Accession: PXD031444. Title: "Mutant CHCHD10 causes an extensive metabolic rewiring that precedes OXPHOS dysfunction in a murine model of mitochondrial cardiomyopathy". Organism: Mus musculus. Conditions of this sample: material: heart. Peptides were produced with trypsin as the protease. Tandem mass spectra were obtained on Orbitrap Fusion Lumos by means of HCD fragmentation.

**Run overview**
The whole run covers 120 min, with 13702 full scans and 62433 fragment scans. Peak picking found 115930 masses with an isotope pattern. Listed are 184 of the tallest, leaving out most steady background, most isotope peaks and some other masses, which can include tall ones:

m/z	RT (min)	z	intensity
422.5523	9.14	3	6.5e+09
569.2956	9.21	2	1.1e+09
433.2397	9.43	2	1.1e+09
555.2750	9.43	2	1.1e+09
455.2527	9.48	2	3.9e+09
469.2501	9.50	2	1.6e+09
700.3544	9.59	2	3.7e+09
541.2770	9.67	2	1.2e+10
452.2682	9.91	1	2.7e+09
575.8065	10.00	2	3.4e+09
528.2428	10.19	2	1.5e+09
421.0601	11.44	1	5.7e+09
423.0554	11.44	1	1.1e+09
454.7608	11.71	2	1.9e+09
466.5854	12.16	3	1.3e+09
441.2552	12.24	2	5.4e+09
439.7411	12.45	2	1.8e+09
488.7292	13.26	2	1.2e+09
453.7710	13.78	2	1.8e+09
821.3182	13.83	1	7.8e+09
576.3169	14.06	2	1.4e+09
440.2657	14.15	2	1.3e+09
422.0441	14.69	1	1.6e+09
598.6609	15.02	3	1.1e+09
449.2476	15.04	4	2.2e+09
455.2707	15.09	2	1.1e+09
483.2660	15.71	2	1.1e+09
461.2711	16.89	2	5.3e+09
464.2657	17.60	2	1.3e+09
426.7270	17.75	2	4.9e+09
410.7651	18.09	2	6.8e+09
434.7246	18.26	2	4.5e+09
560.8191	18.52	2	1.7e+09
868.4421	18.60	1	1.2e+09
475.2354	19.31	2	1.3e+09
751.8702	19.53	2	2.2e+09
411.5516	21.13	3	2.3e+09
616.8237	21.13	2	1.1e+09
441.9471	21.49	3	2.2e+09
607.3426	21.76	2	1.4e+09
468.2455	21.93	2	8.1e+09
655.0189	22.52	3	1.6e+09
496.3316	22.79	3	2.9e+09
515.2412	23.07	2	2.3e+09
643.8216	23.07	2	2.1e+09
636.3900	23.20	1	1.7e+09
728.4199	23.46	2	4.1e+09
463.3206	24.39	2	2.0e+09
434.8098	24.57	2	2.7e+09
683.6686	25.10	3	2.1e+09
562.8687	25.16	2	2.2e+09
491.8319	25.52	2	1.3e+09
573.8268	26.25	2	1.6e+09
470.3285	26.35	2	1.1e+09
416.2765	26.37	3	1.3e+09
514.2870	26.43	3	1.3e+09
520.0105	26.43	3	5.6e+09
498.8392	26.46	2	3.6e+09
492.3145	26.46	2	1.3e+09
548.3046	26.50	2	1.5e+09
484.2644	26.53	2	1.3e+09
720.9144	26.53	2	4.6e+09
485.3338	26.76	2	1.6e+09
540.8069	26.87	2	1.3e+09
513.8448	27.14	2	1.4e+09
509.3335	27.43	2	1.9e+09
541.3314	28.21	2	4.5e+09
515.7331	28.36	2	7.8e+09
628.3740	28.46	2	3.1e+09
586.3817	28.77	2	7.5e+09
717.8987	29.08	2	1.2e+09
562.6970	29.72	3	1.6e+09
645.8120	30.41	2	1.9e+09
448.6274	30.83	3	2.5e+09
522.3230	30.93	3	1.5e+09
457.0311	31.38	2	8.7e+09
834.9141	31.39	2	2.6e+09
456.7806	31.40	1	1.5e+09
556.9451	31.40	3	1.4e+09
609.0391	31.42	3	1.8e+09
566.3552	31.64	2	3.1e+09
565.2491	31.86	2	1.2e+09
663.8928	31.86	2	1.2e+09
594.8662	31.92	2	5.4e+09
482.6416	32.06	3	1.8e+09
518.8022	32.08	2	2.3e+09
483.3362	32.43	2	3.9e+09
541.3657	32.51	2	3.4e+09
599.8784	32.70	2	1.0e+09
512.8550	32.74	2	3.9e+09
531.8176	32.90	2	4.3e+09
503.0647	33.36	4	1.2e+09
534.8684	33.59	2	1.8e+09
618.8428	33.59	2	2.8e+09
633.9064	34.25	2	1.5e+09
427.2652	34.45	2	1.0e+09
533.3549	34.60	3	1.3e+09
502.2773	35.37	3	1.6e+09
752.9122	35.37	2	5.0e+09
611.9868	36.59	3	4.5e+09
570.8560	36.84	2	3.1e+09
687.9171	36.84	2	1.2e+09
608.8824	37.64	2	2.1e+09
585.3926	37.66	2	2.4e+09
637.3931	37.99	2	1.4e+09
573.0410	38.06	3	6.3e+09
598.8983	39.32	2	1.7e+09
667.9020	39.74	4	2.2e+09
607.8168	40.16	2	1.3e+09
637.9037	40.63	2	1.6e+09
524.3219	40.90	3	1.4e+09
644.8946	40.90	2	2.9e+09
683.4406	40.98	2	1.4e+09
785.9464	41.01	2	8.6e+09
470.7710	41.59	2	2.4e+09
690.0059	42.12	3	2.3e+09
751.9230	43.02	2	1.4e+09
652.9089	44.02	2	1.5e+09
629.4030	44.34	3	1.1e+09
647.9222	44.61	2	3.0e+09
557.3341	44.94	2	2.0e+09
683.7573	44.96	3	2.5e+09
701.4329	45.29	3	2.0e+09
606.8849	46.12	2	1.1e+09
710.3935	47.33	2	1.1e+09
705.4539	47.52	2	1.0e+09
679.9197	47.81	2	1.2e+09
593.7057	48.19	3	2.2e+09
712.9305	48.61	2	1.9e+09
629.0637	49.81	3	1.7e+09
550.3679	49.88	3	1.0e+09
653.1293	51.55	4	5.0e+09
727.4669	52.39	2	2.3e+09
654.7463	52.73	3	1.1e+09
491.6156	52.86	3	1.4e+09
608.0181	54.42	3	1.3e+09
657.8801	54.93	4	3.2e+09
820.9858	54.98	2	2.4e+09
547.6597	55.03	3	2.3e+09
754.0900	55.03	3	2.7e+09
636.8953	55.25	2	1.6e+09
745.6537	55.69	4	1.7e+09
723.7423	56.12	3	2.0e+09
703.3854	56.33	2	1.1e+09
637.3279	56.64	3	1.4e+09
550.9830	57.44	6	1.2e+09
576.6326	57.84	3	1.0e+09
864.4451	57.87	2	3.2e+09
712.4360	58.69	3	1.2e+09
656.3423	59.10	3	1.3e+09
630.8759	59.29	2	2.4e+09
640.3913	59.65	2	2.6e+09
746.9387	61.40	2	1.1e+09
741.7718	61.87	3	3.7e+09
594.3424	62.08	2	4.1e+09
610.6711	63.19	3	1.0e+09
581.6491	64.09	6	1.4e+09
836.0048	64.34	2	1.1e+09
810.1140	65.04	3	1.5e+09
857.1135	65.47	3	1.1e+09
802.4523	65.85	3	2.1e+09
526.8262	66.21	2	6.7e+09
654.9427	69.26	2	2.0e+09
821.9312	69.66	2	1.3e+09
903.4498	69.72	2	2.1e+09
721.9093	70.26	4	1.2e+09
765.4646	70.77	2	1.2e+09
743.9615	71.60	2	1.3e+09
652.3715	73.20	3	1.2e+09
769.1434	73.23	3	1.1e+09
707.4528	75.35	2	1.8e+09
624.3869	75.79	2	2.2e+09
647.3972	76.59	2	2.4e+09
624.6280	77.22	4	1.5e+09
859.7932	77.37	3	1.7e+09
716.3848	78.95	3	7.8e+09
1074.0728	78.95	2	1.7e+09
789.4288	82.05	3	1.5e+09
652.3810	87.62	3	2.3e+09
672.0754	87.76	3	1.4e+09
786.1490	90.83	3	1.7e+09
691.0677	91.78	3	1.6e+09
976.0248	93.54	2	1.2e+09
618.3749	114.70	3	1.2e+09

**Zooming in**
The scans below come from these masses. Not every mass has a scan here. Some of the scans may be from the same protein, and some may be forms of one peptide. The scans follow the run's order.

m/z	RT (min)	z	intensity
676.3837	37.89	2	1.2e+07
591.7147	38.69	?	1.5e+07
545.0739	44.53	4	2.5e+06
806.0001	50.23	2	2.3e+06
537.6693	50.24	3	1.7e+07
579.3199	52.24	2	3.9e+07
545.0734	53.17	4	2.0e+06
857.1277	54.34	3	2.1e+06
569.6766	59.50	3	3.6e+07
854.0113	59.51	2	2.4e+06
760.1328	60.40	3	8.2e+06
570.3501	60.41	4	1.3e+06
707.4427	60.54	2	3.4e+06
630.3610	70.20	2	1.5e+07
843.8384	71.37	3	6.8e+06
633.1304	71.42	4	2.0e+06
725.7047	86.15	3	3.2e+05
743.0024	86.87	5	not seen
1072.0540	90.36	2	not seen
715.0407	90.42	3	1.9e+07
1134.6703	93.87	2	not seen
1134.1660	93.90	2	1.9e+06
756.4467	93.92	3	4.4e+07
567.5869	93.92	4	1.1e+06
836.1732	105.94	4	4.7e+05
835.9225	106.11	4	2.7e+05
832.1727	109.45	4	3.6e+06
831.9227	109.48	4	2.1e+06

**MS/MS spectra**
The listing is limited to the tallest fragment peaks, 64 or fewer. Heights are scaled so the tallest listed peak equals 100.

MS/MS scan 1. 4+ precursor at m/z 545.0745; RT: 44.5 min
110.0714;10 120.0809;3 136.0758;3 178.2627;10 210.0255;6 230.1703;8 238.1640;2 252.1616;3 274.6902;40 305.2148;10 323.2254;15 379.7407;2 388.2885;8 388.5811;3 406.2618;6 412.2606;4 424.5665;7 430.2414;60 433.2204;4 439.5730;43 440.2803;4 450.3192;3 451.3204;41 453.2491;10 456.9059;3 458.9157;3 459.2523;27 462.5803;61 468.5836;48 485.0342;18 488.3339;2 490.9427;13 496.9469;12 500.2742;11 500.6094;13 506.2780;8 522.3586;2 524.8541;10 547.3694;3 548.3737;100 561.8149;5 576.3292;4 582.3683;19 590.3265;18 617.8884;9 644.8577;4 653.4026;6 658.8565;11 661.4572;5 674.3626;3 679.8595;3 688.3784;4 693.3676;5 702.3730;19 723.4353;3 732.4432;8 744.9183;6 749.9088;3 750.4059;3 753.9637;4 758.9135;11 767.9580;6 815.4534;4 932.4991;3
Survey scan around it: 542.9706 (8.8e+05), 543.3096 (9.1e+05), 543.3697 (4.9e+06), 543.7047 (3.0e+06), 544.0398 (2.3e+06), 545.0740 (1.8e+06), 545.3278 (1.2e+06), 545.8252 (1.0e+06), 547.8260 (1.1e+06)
Explained peaks:
110.0714,H immonium
120.0809,F immonium
274.6902,y2(2+)
305.2148,whole tag
439.5730,b9(3+)
451.3204,y1
468.5836,b10(3+)
506.2780,b11(3+)
548.3737,y2
561.8149,b7(2+)
576.3292,b13(3+)
590.3265,b8(2+)
658.8565,b9(2+)
661.4572,y3
693.3676,b10-H2O(2+)
702.3730,b10(2+)
749.9088,b11-H2O(2+)
750.4059,b11-NH3(2+)
758.9135,b11(2+)
815.4534,b12(2+)
Sequence: [+304.2071]-RFELQGSGHSLLPK[+304.2071] (high, 99%)

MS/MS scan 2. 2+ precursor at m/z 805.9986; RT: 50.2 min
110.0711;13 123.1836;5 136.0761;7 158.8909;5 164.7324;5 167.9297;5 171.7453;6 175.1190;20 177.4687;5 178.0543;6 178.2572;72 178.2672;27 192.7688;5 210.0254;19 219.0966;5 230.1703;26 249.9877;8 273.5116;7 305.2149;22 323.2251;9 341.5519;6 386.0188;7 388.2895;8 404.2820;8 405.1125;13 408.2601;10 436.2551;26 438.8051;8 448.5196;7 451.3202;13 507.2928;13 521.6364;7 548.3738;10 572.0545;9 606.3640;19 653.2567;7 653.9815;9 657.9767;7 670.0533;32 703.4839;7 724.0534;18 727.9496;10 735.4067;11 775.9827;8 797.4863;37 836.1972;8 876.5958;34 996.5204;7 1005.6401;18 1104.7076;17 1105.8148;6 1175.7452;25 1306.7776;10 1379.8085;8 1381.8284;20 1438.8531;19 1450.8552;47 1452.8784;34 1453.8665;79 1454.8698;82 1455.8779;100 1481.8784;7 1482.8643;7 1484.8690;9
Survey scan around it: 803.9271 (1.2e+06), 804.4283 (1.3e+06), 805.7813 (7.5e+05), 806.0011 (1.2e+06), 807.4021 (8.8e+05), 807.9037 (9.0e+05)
Explained peaks:
175.1190,y1
305.2149,whole tag
408.2601,a1
436.2551,b1
438.8051,y5(2+)
507.2928,b2
606.3640,b3
703.4839,y3-NH3
735.4067,b4
797.4863,parent-NH3(2+)
876.5958,y5
1005.6401,y6
1104.7076,y7
1175.7452,y8
Sequence: [+304.2071]-MAVEGVLK[+304.2071]R (high, 99%)

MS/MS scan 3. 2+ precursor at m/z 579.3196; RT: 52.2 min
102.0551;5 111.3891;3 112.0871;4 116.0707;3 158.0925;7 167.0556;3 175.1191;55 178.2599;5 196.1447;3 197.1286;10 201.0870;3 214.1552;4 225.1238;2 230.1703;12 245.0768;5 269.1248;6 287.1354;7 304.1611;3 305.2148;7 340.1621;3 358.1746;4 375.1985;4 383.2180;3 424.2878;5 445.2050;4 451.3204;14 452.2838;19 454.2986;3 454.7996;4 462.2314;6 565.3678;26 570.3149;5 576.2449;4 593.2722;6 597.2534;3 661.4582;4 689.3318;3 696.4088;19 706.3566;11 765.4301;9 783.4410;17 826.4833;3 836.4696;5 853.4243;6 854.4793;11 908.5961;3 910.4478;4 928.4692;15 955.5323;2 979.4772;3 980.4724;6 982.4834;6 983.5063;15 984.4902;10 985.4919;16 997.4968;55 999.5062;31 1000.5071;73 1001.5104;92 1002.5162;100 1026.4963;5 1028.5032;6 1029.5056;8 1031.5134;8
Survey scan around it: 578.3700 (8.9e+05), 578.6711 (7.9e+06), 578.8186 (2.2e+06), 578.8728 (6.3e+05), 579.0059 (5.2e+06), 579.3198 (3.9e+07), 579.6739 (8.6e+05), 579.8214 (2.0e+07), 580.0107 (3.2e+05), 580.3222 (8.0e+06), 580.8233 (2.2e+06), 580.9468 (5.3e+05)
Explained peaks:
102.0551,E immonium
112.0871,R-NH3 immonium
158.0925,y1-NH3
175.1191,y1
287.1354,y2-NH3
304.1611,y2
305.2148,whole tag
358.1746,y3-NH3
375.1985,y3
424.2878,a1
445.2050,y4-NH3
452.2838,b1
462.2314,y4
565.3678,b2
570.3149,parent-H2O(2+)
576.2449,y5-NH3
593.2722,y5
689.3318,y6-NH3
696.4088,b3
706.3566,y6
765.4301,b4-H2O
783.4410,b4
826.4833,a5
836.4696,b5-H2O
854.4793,b5
Sequence: [+304.2071]-FLMSAER (high, 99%)

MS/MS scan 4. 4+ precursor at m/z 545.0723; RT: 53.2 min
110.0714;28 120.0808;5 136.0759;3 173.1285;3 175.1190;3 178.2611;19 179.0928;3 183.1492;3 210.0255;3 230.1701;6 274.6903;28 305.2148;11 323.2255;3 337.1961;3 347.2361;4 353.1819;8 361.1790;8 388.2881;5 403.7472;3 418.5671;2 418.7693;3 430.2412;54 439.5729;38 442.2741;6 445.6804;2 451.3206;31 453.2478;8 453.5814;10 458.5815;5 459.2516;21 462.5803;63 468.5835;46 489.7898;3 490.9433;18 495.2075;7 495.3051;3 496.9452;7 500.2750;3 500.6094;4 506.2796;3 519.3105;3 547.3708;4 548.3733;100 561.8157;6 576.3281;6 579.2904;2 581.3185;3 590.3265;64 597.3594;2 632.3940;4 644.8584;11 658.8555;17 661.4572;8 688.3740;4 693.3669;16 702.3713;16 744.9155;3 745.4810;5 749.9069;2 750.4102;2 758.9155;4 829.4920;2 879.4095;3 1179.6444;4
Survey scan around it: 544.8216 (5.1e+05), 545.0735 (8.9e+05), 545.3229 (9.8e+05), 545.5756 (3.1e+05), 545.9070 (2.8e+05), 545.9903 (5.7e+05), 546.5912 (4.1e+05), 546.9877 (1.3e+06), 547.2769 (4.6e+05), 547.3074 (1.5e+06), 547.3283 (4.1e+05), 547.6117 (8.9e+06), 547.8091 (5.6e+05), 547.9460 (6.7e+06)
The same precursor as scan 1, but 9 min later. Shared peaks include scan 1's b10(3+), b11(2+), b11(3+), b13(3+), y1, y2, y2(2+) and y3.
Explained peaks:
110.0714,H immonium
120.0808,F immonium
274.6903,y2(2+)
305.2148,whole tag
439.5729,b9(3+)
451.3206,y1
468.5835,b10(3+)
489.7898,b5(2+)
506.2796,b11(3+)
548.3733,y2
561.8157,b7(2+)
576.3281,b13(3+)
581.3185,b8-H2O(2+)
590.3265,b8(2+)
658.8555,b9(2+)
661.4572,y3
693.3669,b10-H2O(2+)
702.3713,b10(2+)
749.9069,b11-H2O(2+)
750.4102,b11-H2O(2+) 13C
758.9155,b11(2+)
1179.6444,b8
Sequence: [+304.2071]-RFELQGSGHSLLPK[+304.2071] (high, 99%)

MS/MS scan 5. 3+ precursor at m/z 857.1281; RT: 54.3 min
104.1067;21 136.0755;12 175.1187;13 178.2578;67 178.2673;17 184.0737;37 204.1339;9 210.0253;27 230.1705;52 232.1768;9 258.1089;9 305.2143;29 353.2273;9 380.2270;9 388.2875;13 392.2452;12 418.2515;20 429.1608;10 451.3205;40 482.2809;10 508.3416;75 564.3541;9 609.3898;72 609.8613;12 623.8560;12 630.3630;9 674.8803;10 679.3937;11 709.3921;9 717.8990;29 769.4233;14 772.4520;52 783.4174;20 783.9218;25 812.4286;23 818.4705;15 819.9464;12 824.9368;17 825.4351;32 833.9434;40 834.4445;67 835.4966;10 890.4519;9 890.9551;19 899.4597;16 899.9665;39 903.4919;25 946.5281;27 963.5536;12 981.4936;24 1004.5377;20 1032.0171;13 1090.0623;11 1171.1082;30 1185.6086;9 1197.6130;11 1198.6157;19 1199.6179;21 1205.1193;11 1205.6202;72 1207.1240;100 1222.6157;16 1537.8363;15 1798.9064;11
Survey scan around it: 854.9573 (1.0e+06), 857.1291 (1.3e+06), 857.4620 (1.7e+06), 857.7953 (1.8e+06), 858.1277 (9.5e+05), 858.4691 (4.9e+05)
Explained peaks:
136.0755,Y immonium
305.2143,whole tag
392.2452,b1
418.2515,b5(2+)
451.3205,y1
482.2809,b6(2+)
508.3416,y2
609.3898,y3
623.8560,b9(2+)
679.3937,b4
717.8990,b11(2+)
772.4520,y4
783.4174,b12(2+)
783.9218,b12(2+) 13C
818.4705,b5-NH3
824.9368,b13-H2O(2+)
825.4351,b13-NH3(2+)
833.9434,b13(2+)
834.4445,b13(2+) 13C
835.4966,b5
890.4519,b14-H2O(2+)
890.9551,b14-NH3(2+)
899.4597,b14(2+)
903.4919,y5
946.5281,b6-NH3
963.5536,b6
1004.5377,y6
1222.6157,y8
Sequence: [+304.2071]-SSSLRQPSVTSMTMYTGK[+304.2071] (high, 99%)

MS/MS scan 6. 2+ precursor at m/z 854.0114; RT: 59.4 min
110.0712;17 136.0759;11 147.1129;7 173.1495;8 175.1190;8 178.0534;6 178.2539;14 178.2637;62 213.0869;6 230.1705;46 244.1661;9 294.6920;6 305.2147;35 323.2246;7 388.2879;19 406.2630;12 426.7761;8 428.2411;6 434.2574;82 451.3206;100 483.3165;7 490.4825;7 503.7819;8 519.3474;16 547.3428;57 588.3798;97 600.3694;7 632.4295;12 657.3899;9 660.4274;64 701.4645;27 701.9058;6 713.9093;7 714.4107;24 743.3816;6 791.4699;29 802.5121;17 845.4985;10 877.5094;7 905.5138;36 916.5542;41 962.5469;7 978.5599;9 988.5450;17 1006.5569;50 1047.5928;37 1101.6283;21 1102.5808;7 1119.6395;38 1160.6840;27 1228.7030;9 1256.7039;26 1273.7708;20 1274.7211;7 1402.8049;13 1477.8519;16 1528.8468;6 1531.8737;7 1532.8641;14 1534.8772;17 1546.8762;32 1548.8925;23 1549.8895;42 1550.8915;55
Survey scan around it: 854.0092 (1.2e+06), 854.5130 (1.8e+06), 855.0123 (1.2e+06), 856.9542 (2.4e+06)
Explained peaks:
110.0712,H immonium
305.2147,whole tag
406.2630,a1
434.2574,b1
451.3206,y1
519.3474,a2
547.3428,b2
588.3798,y2
632.4295,a3
660.4274,b3
701.4645,y3
791.4699,b4
802.5121,y4
845.4985,parent-NH3(2+)
877.5094,a5
905.5138,b5
916.5542,y5
978.5599,a6
988.5450,b6-H2O
1006.5569,b6
1047.5928,y6
1101.6283,b7-H2O
1119.6395,b7
1160.6840,y7
1228.7030,a8
1256.7039,b8
1273.7708,y8
Sequence: [+304.2071]-EILMNTLHK[+304.2071] (high, 99%)

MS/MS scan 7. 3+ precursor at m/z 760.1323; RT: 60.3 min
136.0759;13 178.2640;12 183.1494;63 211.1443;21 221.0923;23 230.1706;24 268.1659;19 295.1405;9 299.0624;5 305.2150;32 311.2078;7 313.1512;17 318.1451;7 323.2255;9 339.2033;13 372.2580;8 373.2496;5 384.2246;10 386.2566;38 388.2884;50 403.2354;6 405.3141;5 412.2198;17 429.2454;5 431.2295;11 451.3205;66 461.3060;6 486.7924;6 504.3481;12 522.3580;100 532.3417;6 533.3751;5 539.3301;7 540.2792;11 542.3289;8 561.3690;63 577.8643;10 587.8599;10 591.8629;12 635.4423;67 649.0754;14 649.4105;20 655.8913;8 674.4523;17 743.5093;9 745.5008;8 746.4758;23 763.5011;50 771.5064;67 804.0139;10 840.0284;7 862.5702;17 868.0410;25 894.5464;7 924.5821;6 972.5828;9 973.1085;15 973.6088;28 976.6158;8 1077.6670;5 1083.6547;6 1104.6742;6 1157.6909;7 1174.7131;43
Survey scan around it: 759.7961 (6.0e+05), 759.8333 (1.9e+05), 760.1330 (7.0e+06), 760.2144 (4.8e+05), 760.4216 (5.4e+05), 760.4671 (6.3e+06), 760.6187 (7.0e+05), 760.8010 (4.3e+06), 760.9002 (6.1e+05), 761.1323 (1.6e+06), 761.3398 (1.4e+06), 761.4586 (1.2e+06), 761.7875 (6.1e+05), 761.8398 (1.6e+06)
Explained peaks:
136.0759,Y immonium
183.1494,internal-IP-CO
211.1443,internal-IP
221.0923,b2
268.1659,internal-GIP
295.1405,internal-PTN-H2O
305.2150,whole tag
313.1512,internal-PTN
339.2033,internal-PIGA
403.2354,a4
412.2198,internal-PTNV
431.2295,b4
451.3205,y1
504.3481,y2-H2O
522.3580,y2
539.3301,y7(2+)
540.2792,internal-PTNVQ
561.3690,internal-GAK[+304.2071]
587.8599,y8(2+)
635.4423,y3
649.0754,y13(3+)
649.4105,y13(3+) 13C
674.4523,internal-IGAK[+304.2071]
746.4758,y4-NH3
763.5011,y4
771.5064,internal-PIGAK[+304.2071]
804.0139,y9(2+)
862.5702,y5
868.0410,y11(2+)
924.5821,y12(2+)
973.1085,y13(2+)
973.6088,y13(2+) 13C
976.6158,y6
1077.6670,y7
1104.6742,b8
1157.6909,y8-NH3
1174.7131,y8
Sequence: YGIPIGAK[+304.2071]PTNVQLAK[+304.2071] (high, 99%)

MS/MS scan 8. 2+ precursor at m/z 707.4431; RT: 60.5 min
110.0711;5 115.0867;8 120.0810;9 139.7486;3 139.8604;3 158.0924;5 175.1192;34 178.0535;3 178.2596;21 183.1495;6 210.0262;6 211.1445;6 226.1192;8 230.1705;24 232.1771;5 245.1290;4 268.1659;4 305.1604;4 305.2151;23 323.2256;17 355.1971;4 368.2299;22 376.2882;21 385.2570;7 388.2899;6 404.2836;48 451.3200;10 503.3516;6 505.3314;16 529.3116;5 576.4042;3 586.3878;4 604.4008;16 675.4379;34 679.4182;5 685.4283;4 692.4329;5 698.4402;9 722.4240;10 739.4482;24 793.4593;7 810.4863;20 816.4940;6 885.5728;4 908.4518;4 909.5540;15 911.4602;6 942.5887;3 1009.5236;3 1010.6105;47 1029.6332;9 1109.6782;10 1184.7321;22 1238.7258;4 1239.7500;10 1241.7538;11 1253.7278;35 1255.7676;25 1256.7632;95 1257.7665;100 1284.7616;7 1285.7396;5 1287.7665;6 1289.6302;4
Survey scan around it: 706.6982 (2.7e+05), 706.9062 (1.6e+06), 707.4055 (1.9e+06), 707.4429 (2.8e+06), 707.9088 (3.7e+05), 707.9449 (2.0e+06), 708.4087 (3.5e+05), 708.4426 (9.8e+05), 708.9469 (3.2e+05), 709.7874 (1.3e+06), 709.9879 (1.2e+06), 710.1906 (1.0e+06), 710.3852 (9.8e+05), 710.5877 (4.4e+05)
Explained peaks:
158.0924,y1-NH3
175.1192,y1
183.1495,internal-PL-CO
211.1445,internal-PL
268.1659,internal-VAP
305.2151,whole tag
355.1971,internal-PLGS
368.2299,y3-NH3
376.2882,a1
385.2570,y3
404.2836,b1
505.3314,b2
529.3116,y5
576.4042,a3
586.3878,b3-H2O
604.4008,b3
675.4379,b4
698.4402,parent-H2O(2+)
722.4240,y7-NH3
739.4482,y7
793.4593,y8-NH3
810.4863,y8
885.5728,b6
909.5540,y9
942.5887,b7
1010.6105,y10
1029.6332,b8
Sequence: [+304.2071]-VTVAPLGSPLR (high, 99%)

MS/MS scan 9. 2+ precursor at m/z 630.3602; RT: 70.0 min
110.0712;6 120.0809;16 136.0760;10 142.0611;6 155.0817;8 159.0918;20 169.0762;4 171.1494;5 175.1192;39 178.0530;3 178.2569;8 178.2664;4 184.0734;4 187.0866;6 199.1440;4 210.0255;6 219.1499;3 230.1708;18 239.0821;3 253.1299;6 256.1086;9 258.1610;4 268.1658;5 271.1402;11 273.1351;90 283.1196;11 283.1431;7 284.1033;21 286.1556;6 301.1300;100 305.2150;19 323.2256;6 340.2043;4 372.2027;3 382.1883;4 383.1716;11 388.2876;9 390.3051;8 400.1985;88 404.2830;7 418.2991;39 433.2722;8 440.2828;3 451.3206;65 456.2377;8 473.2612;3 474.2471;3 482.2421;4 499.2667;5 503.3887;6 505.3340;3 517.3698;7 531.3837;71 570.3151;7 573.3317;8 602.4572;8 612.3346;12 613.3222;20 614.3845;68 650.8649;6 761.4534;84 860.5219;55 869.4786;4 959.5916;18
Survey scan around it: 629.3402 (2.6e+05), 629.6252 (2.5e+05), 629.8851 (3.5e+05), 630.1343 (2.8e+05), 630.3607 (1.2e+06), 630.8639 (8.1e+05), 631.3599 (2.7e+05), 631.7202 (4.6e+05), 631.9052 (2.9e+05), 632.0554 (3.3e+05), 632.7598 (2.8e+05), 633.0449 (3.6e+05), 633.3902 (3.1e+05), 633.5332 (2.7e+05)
Explained peaks:
120.0809,F immonium
136.0760,Y immonium
159.0918,W immonium
171.1494,internal-VV-CO
199.1440,internal-VV
258.1610,internal-WV-CO
273.1351,a2
283.1196,b2-H2O
284.1033,b2-NH3
286.1556,internal-WV
301.1300,b2
305.2150,whole tag
372.2027,a3
382.1883,b3-H2O
383.1716,b3-NH3
400.1985,b3
451.3206,y1
482.2421,b4-NH3
499.2667,b4
614.3845,y2
761.4534,y3
860.5219,y4
959.5916,y5
Sequence: NWVVFYK[+304.2071] (high, 99%)

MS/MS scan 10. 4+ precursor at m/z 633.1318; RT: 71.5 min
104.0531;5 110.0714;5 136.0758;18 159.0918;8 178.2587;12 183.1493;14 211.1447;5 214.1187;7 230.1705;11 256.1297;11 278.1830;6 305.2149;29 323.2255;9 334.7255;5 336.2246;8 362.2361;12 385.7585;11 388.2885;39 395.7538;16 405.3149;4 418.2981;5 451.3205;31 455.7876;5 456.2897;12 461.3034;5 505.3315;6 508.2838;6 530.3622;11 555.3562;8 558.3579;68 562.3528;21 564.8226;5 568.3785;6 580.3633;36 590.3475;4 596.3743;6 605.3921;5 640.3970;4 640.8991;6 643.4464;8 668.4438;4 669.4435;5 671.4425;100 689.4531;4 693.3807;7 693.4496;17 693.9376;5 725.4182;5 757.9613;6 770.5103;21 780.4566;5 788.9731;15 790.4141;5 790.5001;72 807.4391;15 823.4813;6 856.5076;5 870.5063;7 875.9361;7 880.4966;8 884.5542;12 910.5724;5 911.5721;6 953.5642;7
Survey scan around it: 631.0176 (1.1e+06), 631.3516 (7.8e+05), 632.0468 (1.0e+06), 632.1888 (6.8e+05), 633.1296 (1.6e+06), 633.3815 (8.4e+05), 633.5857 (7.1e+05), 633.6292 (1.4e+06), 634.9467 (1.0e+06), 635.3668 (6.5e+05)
Explained peaks:
104.0531,M immonium
136.0758,Y immonium
183.1493,internal-PI-CO
211.1447,internal-PI
214.1187,internal-VN
305.2149,whole tag
362.2361,b1
395.7538,y4(2+)
451.3205,y1
530.3622,a3
558.3579,b3
562.3528,y2-H2O
568.3785,internal-K[+304.2071]Y-CO
580.3633,y2
596.3743,internal-K[+304.2071]Y
643.4464,a4
671.4425,b4
693.4496,y3
725.4182,internal-EK[+304.2071]Y
757.9613,y7(2+)
770.5103,b5
780.4566,b9-NH3(2+)
788.9731,b9(2+)
790.5001,y4
807.4391,internal-NMEK[+304.2071]
823.4813,y8(2+)
870.5063,b10(2+)
880.4966,y9(2+)
884.5542,b6
953.5642,y5
Sequence: [+304.2071]-GPVLVNMEK[+304.2071]YPIEK[+304.2071] (high, 99%)

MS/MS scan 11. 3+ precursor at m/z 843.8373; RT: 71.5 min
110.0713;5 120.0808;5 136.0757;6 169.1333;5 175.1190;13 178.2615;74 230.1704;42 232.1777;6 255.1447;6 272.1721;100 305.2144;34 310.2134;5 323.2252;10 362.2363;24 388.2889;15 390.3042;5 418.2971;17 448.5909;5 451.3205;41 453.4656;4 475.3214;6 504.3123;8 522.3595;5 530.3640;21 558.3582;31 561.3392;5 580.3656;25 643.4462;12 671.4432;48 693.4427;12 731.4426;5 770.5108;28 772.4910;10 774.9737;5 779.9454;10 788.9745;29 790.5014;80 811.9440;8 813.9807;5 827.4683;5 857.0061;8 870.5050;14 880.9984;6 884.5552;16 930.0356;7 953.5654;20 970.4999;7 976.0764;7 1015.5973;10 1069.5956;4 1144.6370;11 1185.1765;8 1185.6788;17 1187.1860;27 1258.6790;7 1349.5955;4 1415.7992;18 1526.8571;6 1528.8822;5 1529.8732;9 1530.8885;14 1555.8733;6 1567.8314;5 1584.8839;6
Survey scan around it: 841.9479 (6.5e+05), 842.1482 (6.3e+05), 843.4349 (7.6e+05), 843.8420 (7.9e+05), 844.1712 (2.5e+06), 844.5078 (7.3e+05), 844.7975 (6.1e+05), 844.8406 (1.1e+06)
Same neutral mass as scan 10, in a different charge state and at about the same time. The peaks in common include scan 10's b6, b9(2+), b10(2+), y1, y2, y3, y4 and y5.
Explained peaks:
136.0757,Y immonium
305.2144,whole tag
310.2134,internal-PVL
362.2363,b1
451.3205,y1
530.3640,a3
558.3582,b3
580.3656,y2
643.4462,a4
671.4432,b4
693.4427,y3
770.5108,b5
772.4910,y4-H2O
788.9745,b9(2+)
790.5014,y4
870.5050,b10(2+)
884.5552,b6
930.0356,y10(2+)
953.5654,y5
1015.5973,b7
1144.6370,b8
Sequence: [+304.2071]-GPVLVNMEK[+304.2071]YPIEK[+304.2071] (high, 99%)

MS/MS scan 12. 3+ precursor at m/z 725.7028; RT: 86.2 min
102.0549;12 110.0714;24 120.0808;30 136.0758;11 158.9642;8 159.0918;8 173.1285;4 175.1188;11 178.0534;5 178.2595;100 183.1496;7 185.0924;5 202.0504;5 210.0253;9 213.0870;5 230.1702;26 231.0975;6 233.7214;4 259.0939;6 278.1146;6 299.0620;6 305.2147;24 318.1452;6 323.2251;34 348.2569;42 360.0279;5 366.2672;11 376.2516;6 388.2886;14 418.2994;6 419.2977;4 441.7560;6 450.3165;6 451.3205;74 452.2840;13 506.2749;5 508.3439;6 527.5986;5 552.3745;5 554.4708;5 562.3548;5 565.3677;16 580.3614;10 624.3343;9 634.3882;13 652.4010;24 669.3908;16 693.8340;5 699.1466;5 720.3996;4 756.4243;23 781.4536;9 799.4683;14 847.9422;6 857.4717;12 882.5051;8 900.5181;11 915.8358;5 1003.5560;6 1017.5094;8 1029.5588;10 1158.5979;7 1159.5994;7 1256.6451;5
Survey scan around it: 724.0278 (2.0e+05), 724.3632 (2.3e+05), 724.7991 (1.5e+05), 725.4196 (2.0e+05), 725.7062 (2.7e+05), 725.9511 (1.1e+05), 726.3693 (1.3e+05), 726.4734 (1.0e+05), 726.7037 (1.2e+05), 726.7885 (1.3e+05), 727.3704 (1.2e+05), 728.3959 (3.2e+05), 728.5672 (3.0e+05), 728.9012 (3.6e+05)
Explained peaks:
102.0549,E immonium
120.0808,F immonium
159.0918,W immonium
305.2147,whole tag
451.3205,y1
452.2840,b1
565.3677,b2
634.3882,b3-H2O
652.4010,b3
669.3908,y2
756.4243,y3
781.4536,b4-H2O
799.4683,b4
857.4717,y4
882.5051,b5-H2O
900.5181,b5
1017.5094,y5
1029.5588,b6
1158.5979,b7
1159.5994,b7 13C
Sequence: [+304.2071]-FLSFTEEC[+57.0215]TSW[+31.9898]K[+304.2071] (fairly high, 90%)

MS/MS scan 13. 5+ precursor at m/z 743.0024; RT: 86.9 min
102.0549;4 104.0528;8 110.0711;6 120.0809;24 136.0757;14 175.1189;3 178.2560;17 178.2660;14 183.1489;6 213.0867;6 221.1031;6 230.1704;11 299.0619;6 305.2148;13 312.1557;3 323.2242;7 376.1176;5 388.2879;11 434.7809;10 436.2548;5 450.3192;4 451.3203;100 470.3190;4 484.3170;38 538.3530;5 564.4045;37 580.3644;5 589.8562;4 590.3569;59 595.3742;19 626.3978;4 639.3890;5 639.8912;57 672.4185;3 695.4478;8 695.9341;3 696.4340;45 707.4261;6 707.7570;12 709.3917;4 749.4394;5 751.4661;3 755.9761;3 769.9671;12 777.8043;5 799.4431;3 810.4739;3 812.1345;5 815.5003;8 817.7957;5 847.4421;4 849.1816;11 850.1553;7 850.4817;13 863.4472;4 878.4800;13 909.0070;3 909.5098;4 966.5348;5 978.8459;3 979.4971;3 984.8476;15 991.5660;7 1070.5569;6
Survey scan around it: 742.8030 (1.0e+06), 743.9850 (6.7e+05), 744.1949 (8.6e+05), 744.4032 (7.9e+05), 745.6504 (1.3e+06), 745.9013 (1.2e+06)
Explained peaks:
102.0549,E immonium
104.0528,M immonium
110.0711,H immonium
120.0809,F immonium
136.0757,Y immonium
213.0867,internal-PD
305.2148,whole tag
312.1557,internal-VPD
376.1176,internal-MED
434.7809,b2(2+)
436.2548,b1
451.3203,y1
484.3170,b3(2+)
564.4045,y2
590.3569,b5(2+)
639.8912,b6(2+)
695.4478,y3
696.4340,b7(2+)
769.9671,b8(2+)
810.4739,y4
909.0070,b10(2+)
909.5098,b10(2+) 13C
1070.5569,y6
Sequence: [+304.2071]-MK[+304.2071]VPDVLFYDNVQHM[+15.9949]VVMEDMLK[+304.2071] picked at isotope +1 (medium, 75%); [+304.2071]-MK[+304.2071]VPDVLFYDNVQH[+15.9949]MVVMEDMLK[+304.2071] picked at isotope +1 (very low, 10%); [+304.2071]-MK[+304.2071]VPDVLFYDNVQHMVVM[+15.9949]EDMLK[+304.2071] picked at isotope +1 (very low, 10%)
Same sequence; the site is what is uncertain.

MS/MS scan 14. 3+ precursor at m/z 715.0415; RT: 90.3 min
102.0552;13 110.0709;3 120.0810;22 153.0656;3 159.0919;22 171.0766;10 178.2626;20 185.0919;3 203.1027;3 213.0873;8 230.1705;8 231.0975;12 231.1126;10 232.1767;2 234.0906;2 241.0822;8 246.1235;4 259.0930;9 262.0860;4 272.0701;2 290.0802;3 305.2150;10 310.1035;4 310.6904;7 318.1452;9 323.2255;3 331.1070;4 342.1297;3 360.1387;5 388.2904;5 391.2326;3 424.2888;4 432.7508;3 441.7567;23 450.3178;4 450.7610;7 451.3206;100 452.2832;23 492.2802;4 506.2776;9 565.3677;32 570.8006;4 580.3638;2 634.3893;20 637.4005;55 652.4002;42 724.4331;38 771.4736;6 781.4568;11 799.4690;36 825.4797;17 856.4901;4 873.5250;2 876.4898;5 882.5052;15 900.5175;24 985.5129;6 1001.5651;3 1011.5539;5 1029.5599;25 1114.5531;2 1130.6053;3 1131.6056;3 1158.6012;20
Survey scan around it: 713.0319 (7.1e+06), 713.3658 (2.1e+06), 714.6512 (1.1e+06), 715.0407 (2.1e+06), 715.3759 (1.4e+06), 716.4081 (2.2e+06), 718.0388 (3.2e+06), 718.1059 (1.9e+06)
Relative to scan 12, this peptide measures about 31.98 Da lighter. The peaks in common include that scan's b1, b2, b3, b4, b5, b6, b7 and y1. Shifted by that mass: that scan's y2 to 637.4005, y3 to 724.4331, y4 to 825.4797, y5 to 985.5129.
Explained peaks:
102.0552,E immonium
120.0810,F immonium
159.0919,W immonium
203.1027,internal-TE-CO
213.0873,internal-TE-H2O
231.0975,internal-TE
234.0906,internal-C[+57.0215]T-CO
241.0822,internal-EE-H2O
259.0930,internal-EE
262.0860,internal-C[+57.0215]T
272.0701,internal-EC[+57.0215]-H2O
290.0802,internal-EC[+57.0215]
305.2150,whole tag
310.6904,y2-NH3(2+)
342.1297,internal-TEE-H2O
360.1387,internal-TEE
424.2888,a1
451.3206,y1
452.2832,b1
565.3677,b2
634.3893,b3-H2O
637.4005,y2
652.4002,b3
724.4331,y3
771.4736,a4
781.4568,b4-H2O
799.4690,b4
825.4797,y4
882.5052,b5-H2O
900.5175,b5
985.5129,y5
1001.5651,a6
1011.5539,b6-H2O
1029.5599,b6
1114.5531,y6
1130.6053,a7
1131.6056,a7 13C
1158.6012,b7
Sequence: [+304.2071]-FLSFTEEC[+57.0215]TSWK[+304.2071] (high, 99%)

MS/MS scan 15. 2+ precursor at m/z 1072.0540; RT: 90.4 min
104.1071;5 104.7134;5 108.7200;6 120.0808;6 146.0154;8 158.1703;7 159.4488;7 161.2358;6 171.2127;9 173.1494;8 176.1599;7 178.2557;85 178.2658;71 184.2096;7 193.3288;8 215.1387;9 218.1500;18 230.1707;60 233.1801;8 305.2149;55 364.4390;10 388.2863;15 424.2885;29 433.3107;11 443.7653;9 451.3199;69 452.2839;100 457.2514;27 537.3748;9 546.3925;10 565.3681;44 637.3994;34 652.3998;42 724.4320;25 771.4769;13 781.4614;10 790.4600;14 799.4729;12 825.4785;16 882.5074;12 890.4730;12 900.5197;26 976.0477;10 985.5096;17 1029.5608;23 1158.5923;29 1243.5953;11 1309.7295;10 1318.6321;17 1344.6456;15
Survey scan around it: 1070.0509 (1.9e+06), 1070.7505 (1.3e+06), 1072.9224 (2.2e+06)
The same neutral mass as scan 14, at another charge and at about the same time. Shared peaks include scan 14's b5, b6, b7, y1, y2, y3, y4 and y5.
Explained peaks:
120.0808,F immonium
305.2149,whole tag
424.2885,a1
433.3107,y1-H2O
451.3199,y1
452.2839,b1
537.3748,a2
565.3681,b2
637.3994,y2
652.3998,b3
724.4320,y3
771.4769,a4
781.4614,b4-H2O
799.4729,b4
825.4785,y4
882.5074,b5-H2O
900.5197,b5
985.5096,y5
1029.5608,b6
1158.5923,b7
1243.5953,y7
1318.6321,b8
1344.6456,y8
Sequence: [+304.2071]-FLSFTEEC[+57.0215]TSWK[+304.2071] (high, 99%)

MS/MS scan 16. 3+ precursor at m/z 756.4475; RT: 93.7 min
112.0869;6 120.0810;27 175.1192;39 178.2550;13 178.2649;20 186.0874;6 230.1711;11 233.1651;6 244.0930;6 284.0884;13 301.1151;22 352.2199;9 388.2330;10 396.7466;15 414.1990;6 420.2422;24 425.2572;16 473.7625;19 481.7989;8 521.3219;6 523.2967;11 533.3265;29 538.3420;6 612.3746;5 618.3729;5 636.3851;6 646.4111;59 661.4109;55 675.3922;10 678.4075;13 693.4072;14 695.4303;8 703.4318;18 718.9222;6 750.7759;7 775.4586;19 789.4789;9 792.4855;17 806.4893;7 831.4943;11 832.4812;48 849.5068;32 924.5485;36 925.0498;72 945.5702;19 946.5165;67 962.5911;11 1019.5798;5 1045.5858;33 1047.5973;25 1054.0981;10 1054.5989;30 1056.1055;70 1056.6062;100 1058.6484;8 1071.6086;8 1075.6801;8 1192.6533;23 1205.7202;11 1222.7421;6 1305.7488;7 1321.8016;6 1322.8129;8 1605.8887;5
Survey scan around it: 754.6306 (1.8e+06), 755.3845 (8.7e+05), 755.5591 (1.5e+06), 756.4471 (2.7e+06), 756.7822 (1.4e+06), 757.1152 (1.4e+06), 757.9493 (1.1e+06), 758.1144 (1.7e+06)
Explained peaks:
112.0869,R-NH3 immonium
120.0810,F immonium
175.1192,y1
186.0874,internal-GQ
244.0930,internal-QD
301.1151,internal-GQD
388.2330,y7-NH3(2+)
396.7466,y7(2+)
414.1990,internal-LGQD
420.2422,b1
425.2572,y8(2+)
481.7989,y9(2+)
521.3219,internal-PGPLR
533.3265,b2
538.3420,y10(2+)
618.3729,internal-PPGPLR
646.4111,b3
661.4109,y12(2+)
678.4075,y6-NH3
695.4303,y6
703.4318,b4
718.9222,y13(2+)
750.7759,parent-NH3(3+)
775.4586,y7-NH3
792.4855,y7
831.4943,b5
832.4812,y8-NH3
849.5068,y8
924.5485,y17(2+)
925.0498,y17(2+) 13C
945.5702,y9-NH3
946.5165,b6
962.5911,y9
1045.5858,b7
1058.6484,y10-NH3
1075.6801,y10
1192.6533,b8
1205.7202,y11-NH3
1222.7421,y11
1305.7488,b9
1321.8016,y12
1322.8129,y12 13C
Sequence: [+304.2071]-DLLGQDVFLIGPPGPLRR (high, 99%)

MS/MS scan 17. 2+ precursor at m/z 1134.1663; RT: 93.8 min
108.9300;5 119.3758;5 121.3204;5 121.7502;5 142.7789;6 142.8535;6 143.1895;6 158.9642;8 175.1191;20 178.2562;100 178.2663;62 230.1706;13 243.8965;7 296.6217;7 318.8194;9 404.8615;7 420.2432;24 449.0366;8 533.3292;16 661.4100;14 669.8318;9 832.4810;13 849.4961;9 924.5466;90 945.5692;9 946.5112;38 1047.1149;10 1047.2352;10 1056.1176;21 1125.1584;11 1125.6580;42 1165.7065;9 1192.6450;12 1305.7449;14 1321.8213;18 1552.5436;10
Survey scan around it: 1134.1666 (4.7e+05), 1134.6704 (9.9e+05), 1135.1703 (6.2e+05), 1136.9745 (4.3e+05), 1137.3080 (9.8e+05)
The same neutral mass as scan 16, at another charge and at about the same time. Shared peaks include that scan's b6, b8, b9, y1, y8, y12, y12(2+) and y17(2+).
Explained peaks:
175.1191,y1
420.2432,b1
533.3292,b2
661.4100,y12(2+)
832.4810,y8-NH3
849.4961,y8
924.5466,y17(2+)
945.5692,y9-NH3
946.5112,b6
1047.1149,b17(2+)
1125.1584,parent-H2O(2+)
1125.6580,parent-NH3(2+)
1192.6450,b8
1305.7449,b9
1321.8213,y12
Sequence: [+304.2071]-DLLGQDVFLIGPPGPLRR (fairly high, 90%)

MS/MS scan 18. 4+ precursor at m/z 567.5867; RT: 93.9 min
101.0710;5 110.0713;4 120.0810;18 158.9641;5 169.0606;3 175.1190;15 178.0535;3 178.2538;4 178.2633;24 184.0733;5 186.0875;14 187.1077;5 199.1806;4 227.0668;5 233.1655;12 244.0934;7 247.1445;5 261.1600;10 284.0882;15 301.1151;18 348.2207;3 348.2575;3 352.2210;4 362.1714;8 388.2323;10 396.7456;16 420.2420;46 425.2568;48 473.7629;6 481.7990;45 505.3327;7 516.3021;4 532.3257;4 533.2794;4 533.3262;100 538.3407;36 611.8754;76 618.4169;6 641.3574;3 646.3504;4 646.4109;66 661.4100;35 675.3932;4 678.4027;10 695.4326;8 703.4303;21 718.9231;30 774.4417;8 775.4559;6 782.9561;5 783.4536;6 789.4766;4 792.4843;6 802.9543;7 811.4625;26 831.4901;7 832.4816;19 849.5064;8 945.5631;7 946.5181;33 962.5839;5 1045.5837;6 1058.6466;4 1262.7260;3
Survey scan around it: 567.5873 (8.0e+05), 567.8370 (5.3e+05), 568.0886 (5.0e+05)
Same neutral mass as scan 17, in a different charge state and at about the same time. Shared peaks include scan 17's b1, b2, b6, y1, y8 and y12(2+).
Explained peaks:
101.0710,Q immonium
120.0810,F immonium
175.1190,y1
186.0875,internal-GQ
233.1655,internal-FL-CO
244.0934,internal-QD
247.1445,internal-VF
261.1600,internal-FL
301.1151,internal-GQD
348.2207,y6(2+)
362.1714,internal-DVF
388.2323,y7-NH3(2+)
396.7456,y7(2+)
420.2420,b1
425.2568,y8(2+)
481.7990,y9(2+)
505.3327,a2
533.3262,b2
538.3407,y10(2+)
611.8754,y11(2+)
618.4169,a3
646.4109,b3
661.4100,y12(2+)
678.4027,y6-NH3
695.4326,y6
703.4303,b4
718.9231,y13(2+)
774.4417,y14-NH3(2+)
775.4559,y7-NH3
782.9561,y14(2+)
783.4536,y14(2+) 13C
792.4843,y7
802.9543,y15-NH3(2+)
811.4625,y15(2+)
831.4901,b5
832.4816,y8-NH3
849.5064,y8
945.5631,y9-NH3
946.5181,b6
962.5839,y9
1045.5837,b7
1058.6466,y10-NH3
Sequence: [+304.2071]-DLLGQDVFLIGPPGPLRR (high, 99%)

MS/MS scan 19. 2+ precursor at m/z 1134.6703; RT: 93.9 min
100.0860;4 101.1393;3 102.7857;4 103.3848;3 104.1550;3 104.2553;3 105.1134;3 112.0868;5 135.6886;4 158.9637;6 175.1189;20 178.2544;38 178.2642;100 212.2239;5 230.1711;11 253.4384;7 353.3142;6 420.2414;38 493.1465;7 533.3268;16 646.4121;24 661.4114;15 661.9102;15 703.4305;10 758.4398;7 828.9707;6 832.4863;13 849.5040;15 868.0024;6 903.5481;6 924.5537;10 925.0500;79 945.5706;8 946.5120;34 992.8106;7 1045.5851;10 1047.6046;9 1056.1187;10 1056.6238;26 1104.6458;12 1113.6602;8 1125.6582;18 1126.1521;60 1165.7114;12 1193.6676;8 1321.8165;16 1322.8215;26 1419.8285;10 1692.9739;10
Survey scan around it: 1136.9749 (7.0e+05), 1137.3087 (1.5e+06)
Explained peaks:
112.0868,R-NH3 immonium
175.1189,y1
420.2414,b1
533.3268,b2
646.4121,b3
661.4114,y12(2+)
661.9102,y12(2+) 13C
703.4305,b4
832.4863,y8-NH3
849.5040,y8
868.0024,y16(2+)
924.5537,y17(2+)
925.0500,y17(2+) 13C
945.5706,y9-NH3
946.5120,b6
1045.5851,b7
1125.6582,parent-NH3(2+)
1126.1521,parent-NH3(2+) 13C
1321.8165,y12
1322.8215,y12 13C
1419.8285,y13-NH3
Sequence: [+304.2071]-DLLGQDVFLIGPPGPLRR picked at isotope +1 (fairly high, 90%)

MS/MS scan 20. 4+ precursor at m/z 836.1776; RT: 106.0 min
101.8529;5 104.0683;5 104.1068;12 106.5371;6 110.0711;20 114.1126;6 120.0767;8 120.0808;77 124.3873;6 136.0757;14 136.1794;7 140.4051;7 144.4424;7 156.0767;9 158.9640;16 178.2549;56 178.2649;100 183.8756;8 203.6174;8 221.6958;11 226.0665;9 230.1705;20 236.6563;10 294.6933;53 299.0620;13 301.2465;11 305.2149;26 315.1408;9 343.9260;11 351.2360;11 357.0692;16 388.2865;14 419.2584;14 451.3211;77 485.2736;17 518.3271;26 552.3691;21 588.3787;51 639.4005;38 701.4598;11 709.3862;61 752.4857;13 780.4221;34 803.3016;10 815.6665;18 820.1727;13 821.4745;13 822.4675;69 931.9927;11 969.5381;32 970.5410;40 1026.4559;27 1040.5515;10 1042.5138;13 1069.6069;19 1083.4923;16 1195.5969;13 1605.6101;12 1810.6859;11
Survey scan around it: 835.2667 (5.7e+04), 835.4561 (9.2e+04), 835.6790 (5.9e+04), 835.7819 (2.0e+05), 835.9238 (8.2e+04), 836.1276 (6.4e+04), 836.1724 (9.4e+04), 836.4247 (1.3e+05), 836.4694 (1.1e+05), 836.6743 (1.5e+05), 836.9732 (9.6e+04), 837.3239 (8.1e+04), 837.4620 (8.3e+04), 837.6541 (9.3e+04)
Explained peaks:
110.0711,H immonium
120.0808,F immonium
136.0757,Y immonium
294.6933,y2(2+)
305.2149,whole tag
351.2360,y3(2+)
419.2584,b1
451.3211,y1
518.3271,b2
588.3787,y2
701.4598,y3
780.4221,b4
1026.4559,b14(2+)
1042.5138,b6
Sequence: [+304.2071]-NVFDFDSYNNDMREILM[+15.9949]NTLHK[+304.2071] picked at isotope +1 (medium, 75%)

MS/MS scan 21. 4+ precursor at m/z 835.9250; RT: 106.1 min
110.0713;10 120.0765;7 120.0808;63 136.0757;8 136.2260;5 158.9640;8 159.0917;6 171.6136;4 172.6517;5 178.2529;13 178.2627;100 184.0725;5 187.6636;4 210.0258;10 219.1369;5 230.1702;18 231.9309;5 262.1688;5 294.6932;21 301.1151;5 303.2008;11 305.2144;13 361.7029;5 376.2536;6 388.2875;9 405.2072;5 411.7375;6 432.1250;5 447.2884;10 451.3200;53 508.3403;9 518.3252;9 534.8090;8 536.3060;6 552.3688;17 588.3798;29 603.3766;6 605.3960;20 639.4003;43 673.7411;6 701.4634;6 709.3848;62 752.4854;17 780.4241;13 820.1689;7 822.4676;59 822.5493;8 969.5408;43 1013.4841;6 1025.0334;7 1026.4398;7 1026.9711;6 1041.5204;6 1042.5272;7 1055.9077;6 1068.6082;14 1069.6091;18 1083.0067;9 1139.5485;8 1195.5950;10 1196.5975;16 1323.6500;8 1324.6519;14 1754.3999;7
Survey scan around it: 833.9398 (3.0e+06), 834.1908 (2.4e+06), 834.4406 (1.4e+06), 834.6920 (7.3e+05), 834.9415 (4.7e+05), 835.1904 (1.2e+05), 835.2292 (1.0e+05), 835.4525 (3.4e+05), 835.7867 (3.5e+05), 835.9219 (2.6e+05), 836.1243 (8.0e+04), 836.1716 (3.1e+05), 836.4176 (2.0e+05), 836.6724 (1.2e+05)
Against scan 6, the neutral mass is about 1633.66 Da heavier. Shared peaks include scan 6's y1, y2 and y3.
Explained peaks:
110.0713,H immonium
120.0808,F immonium
136.0757,Y immonium
294.6932,y2(2+)
305.2144,whole tag
451.3200,y1
518.3252,b2
588.3798,y2
701.4634,y3
780.4241,b4
1025.0334,y14(2+)
1042.5272,b6
1083.0067,b15(2+)
1139.5485,b16(2+)
Sequence: [+304.2071]-NVFDFDSYNNDMREILM[+15.9949]NTLHK[+304.2071] (fairly high, 85%)

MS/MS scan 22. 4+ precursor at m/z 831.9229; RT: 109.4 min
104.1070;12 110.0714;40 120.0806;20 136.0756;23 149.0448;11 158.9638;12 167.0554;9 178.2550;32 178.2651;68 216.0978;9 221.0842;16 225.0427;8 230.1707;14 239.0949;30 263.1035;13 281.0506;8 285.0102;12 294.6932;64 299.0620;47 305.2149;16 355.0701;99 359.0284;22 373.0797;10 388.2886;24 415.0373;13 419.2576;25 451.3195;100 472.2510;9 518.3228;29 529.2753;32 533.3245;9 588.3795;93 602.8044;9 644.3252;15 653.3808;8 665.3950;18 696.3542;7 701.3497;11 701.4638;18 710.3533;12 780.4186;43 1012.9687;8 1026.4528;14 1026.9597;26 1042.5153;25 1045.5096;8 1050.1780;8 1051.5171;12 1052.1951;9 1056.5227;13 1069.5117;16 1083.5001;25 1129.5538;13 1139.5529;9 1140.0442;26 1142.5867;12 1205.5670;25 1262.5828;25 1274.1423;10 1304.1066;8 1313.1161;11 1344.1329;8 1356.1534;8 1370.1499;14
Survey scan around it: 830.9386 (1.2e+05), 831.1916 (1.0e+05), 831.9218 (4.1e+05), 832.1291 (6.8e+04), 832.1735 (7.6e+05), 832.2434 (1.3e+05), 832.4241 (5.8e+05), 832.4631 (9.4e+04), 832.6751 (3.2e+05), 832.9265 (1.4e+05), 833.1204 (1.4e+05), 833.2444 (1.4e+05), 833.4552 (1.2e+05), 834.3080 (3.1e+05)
Against scan 21, the neutral mass is about 16.01 Da lighter. Shared peaks include scan 21's b2, b4, b6, b16(2+), y1, y2, y2(2+) and y3.
Explained peaks:
110.0714,H immonium
120.0806,F immonium
136.0756,Y immonium
294.6932,y2(2+)
305.2149,whole tag
419.2576,b1
451.3195,y1
518.3228,b2
588.3795,y2
665.3950,b3
701.4638,y3
780.4186,b4
1026.4528,b14(2+)
1026.9597,b14(2+) 13C
1042.5153,b6
1129.5538,b7
1139.5529,b16(2+)
1304.1066,b19-NH3(2+)
Sequence: [+304.2071]-NVFDFDSYNNDMREILMNTLHK[+304.2071] (high, 99%)

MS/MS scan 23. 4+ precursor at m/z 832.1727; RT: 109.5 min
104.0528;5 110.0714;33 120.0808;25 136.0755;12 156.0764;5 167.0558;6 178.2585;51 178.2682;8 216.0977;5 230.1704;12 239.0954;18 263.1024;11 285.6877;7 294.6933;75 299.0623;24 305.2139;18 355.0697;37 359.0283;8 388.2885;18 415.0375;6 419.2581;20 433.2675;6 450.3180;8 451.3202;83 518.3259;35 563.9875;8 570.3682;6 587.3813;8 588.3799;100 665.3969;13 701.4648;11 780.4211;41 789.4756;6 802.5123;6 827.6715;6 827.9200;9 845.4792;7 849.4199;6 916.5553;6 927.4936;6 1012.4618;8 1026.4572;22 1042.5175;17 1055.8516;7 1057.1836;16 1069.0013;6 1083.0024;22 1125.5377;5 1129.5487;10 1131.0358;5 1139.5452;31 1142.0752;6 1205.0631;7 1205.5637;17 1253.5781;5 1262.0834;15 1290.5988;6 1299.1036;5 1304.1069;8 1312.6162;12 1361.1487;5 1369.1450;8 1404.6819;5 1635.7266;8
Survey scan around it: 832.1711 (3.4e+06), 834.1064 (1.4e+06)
Explained peaks:
104.0528,M immonium
110.0714,H immonium
120.0808,F immonium
136.0755,Y immonium
216.0977,internal-NT
263.1024,internal-FD
294.6933,y2(2+)
305.2139,whole tag
419.2581,b1
451.3202,y1
518.3259,b2
563.9875,y11(3+)
570.3682,y2-H2O
588.3799,y2
665.3969,b3
701.4648,y3
780.4211,b4
802.5123,y4
827.6715,parent-NH3(4+)
827.9200,parent-NH3(4+) 13C
845.4792,y11(2+)
916.5553,y5
927.4936,b5
1026.4572,b14(2+)
1042.5175,b6
1083.0024,b15(2+)
1129.5487,b7
1131.0358,b16-NH3(2+)
1139.5452,b16(2+)
1142.0752,y16(2+)
1205.0631,b17(2+)
1205.5637,b17(2+) 13C
1253.5781,b18-NH3(2+)
1262.0834,b18(2+)
1304.1069,b19-NH3(2+)
1312.6162,b19(2+)
1369.1450,b20(2+)
1635.7266,b11
Sequence: [+304.2071]-NVFDFDSYNNDMREILMNTLHK[+304.2071] picked at isotope +1 (high, 99%)

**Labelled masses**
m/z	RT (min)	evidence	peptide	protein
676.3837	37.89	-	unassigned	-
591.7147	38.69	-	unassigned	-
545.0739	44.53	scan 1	[+304.2071]-RFELQGSGHSLLPK[+304.2071]	Vwa8
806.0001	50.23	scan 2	[+304.2071]-MAVEGVLK[+304.2071]R	Vwa8
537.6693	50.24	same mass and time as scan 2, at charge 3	[+304.2071]-MAVEGVLK[+304.2071]R	Vwa8
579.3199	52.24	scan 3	[+304.2071]-FLMSAER	Vwa8
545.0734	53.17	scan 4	[+304.2071]-RFELQGSGHSLLPK[+304.2071]	Vwa8
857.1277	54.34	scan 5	[+304.2071]-SSSLRQPSVTSMTMYTGK[+304.2071]	Vwa8
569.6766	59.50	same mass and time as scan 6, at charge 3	[+304.2071]-EILMNTLHK[+304.2071]	Vwa8
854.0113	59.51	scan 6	[+304.2071]-EILMNTLHK[+304.2071]	Vwa8
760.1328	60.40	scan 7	YGIPIGAK[+304.2071]PTNVQLAK[+304.2071]	Vwa8
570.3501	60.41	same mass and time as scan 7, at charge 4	YGIPIGAK[+304.2071]PTNVQLAK[+304.2071]	Vwa8
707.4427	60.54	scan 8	[+304.2071]-VTVAPLGSPLR	Vwa8
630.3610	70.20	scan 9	NWVVFYK[+304.2071]	Vwa8
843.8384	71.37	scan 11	[+304.2071]-GPVLVNMEK[+304.2071]YPIEK[+304.2071]	Vwa8
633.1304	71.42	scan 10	[+304.2071]-GPVLVNMEK[+304.2071]YPIEK[+304.2071]	Vwa8
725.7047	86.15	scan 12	[+304.2071]-FLSFTEEC[+57.0215]TSW[+31.9898]K[+304.2071]	Vwa8
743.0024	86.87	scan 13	[+304.2071]-MK[+304.2071]VPDVLFYDNVQHM[+15.9949]VVMEDMLK[+304.2071] picked at isotope +1 (site uncertain)	Vwa8
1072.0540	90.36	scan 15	[+304.2071]-FLSFTEEC[+57.0215]TSWK[+304.2071]	Vwa8
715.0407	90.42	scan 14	[+304.2071]-FLSFTEEC[+57.0215]TSWK[+304.2071]	Vwa8
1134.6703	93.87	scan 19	[+304.2071]-DLLGQDVFLIGPPGPLRR picked at isotope +1	Vwa8
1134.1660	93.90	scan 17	[+304.2071]-DLLGQDVFLIGPPGPLRR	Vwa8
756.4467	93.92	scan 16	[+304.2071]-DLLGQDVFLIGPPGPLRR	Vwa8
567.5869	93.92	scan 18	[+304.2071]-DLLGQDVFLIGPPGPLRR	Vwa8
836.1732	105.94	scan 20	[+304.2071]-NVFDFDSYNNDMREILM[+15.9949]NTLHK[+304.2071] picked at isotope +1 (uncertain)	Vwa8, if the peptide is right
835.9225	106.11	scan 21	[+304.2071]-NVFDFDSYNNDMREILM[+15.9949]NTLHK[+304.2071]	Vwa8
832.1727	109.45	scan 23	[+304.2071]-NVFDFDSYNNDMREILMNTLHK[+304.2071] picked at isotope +1	Vwa8
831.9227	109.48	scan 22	[+304.2071]-NVFDFDSYNNDMREILMNTLHK[+304.2071]	Vwa8

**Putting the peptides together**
- Scans 1, 2, 3, 4, 5, 6, 7, 8, 9, 10, 11, 12, 13, 14, 15, 16, 17, 18, 19, 21, 22 and 23: 13 peptides of von Willebrand factor A domain-containing protein 8 (Vwa8, Q8CC88). These scans cover residues 99-116, 204-210, 352-373, 746-768, 1000-1037, 1075-1088, 1093-1104, 1168-1178, 1237-1243 and 1387-1404 of its 1905 residues. Scan 20 may belong here too.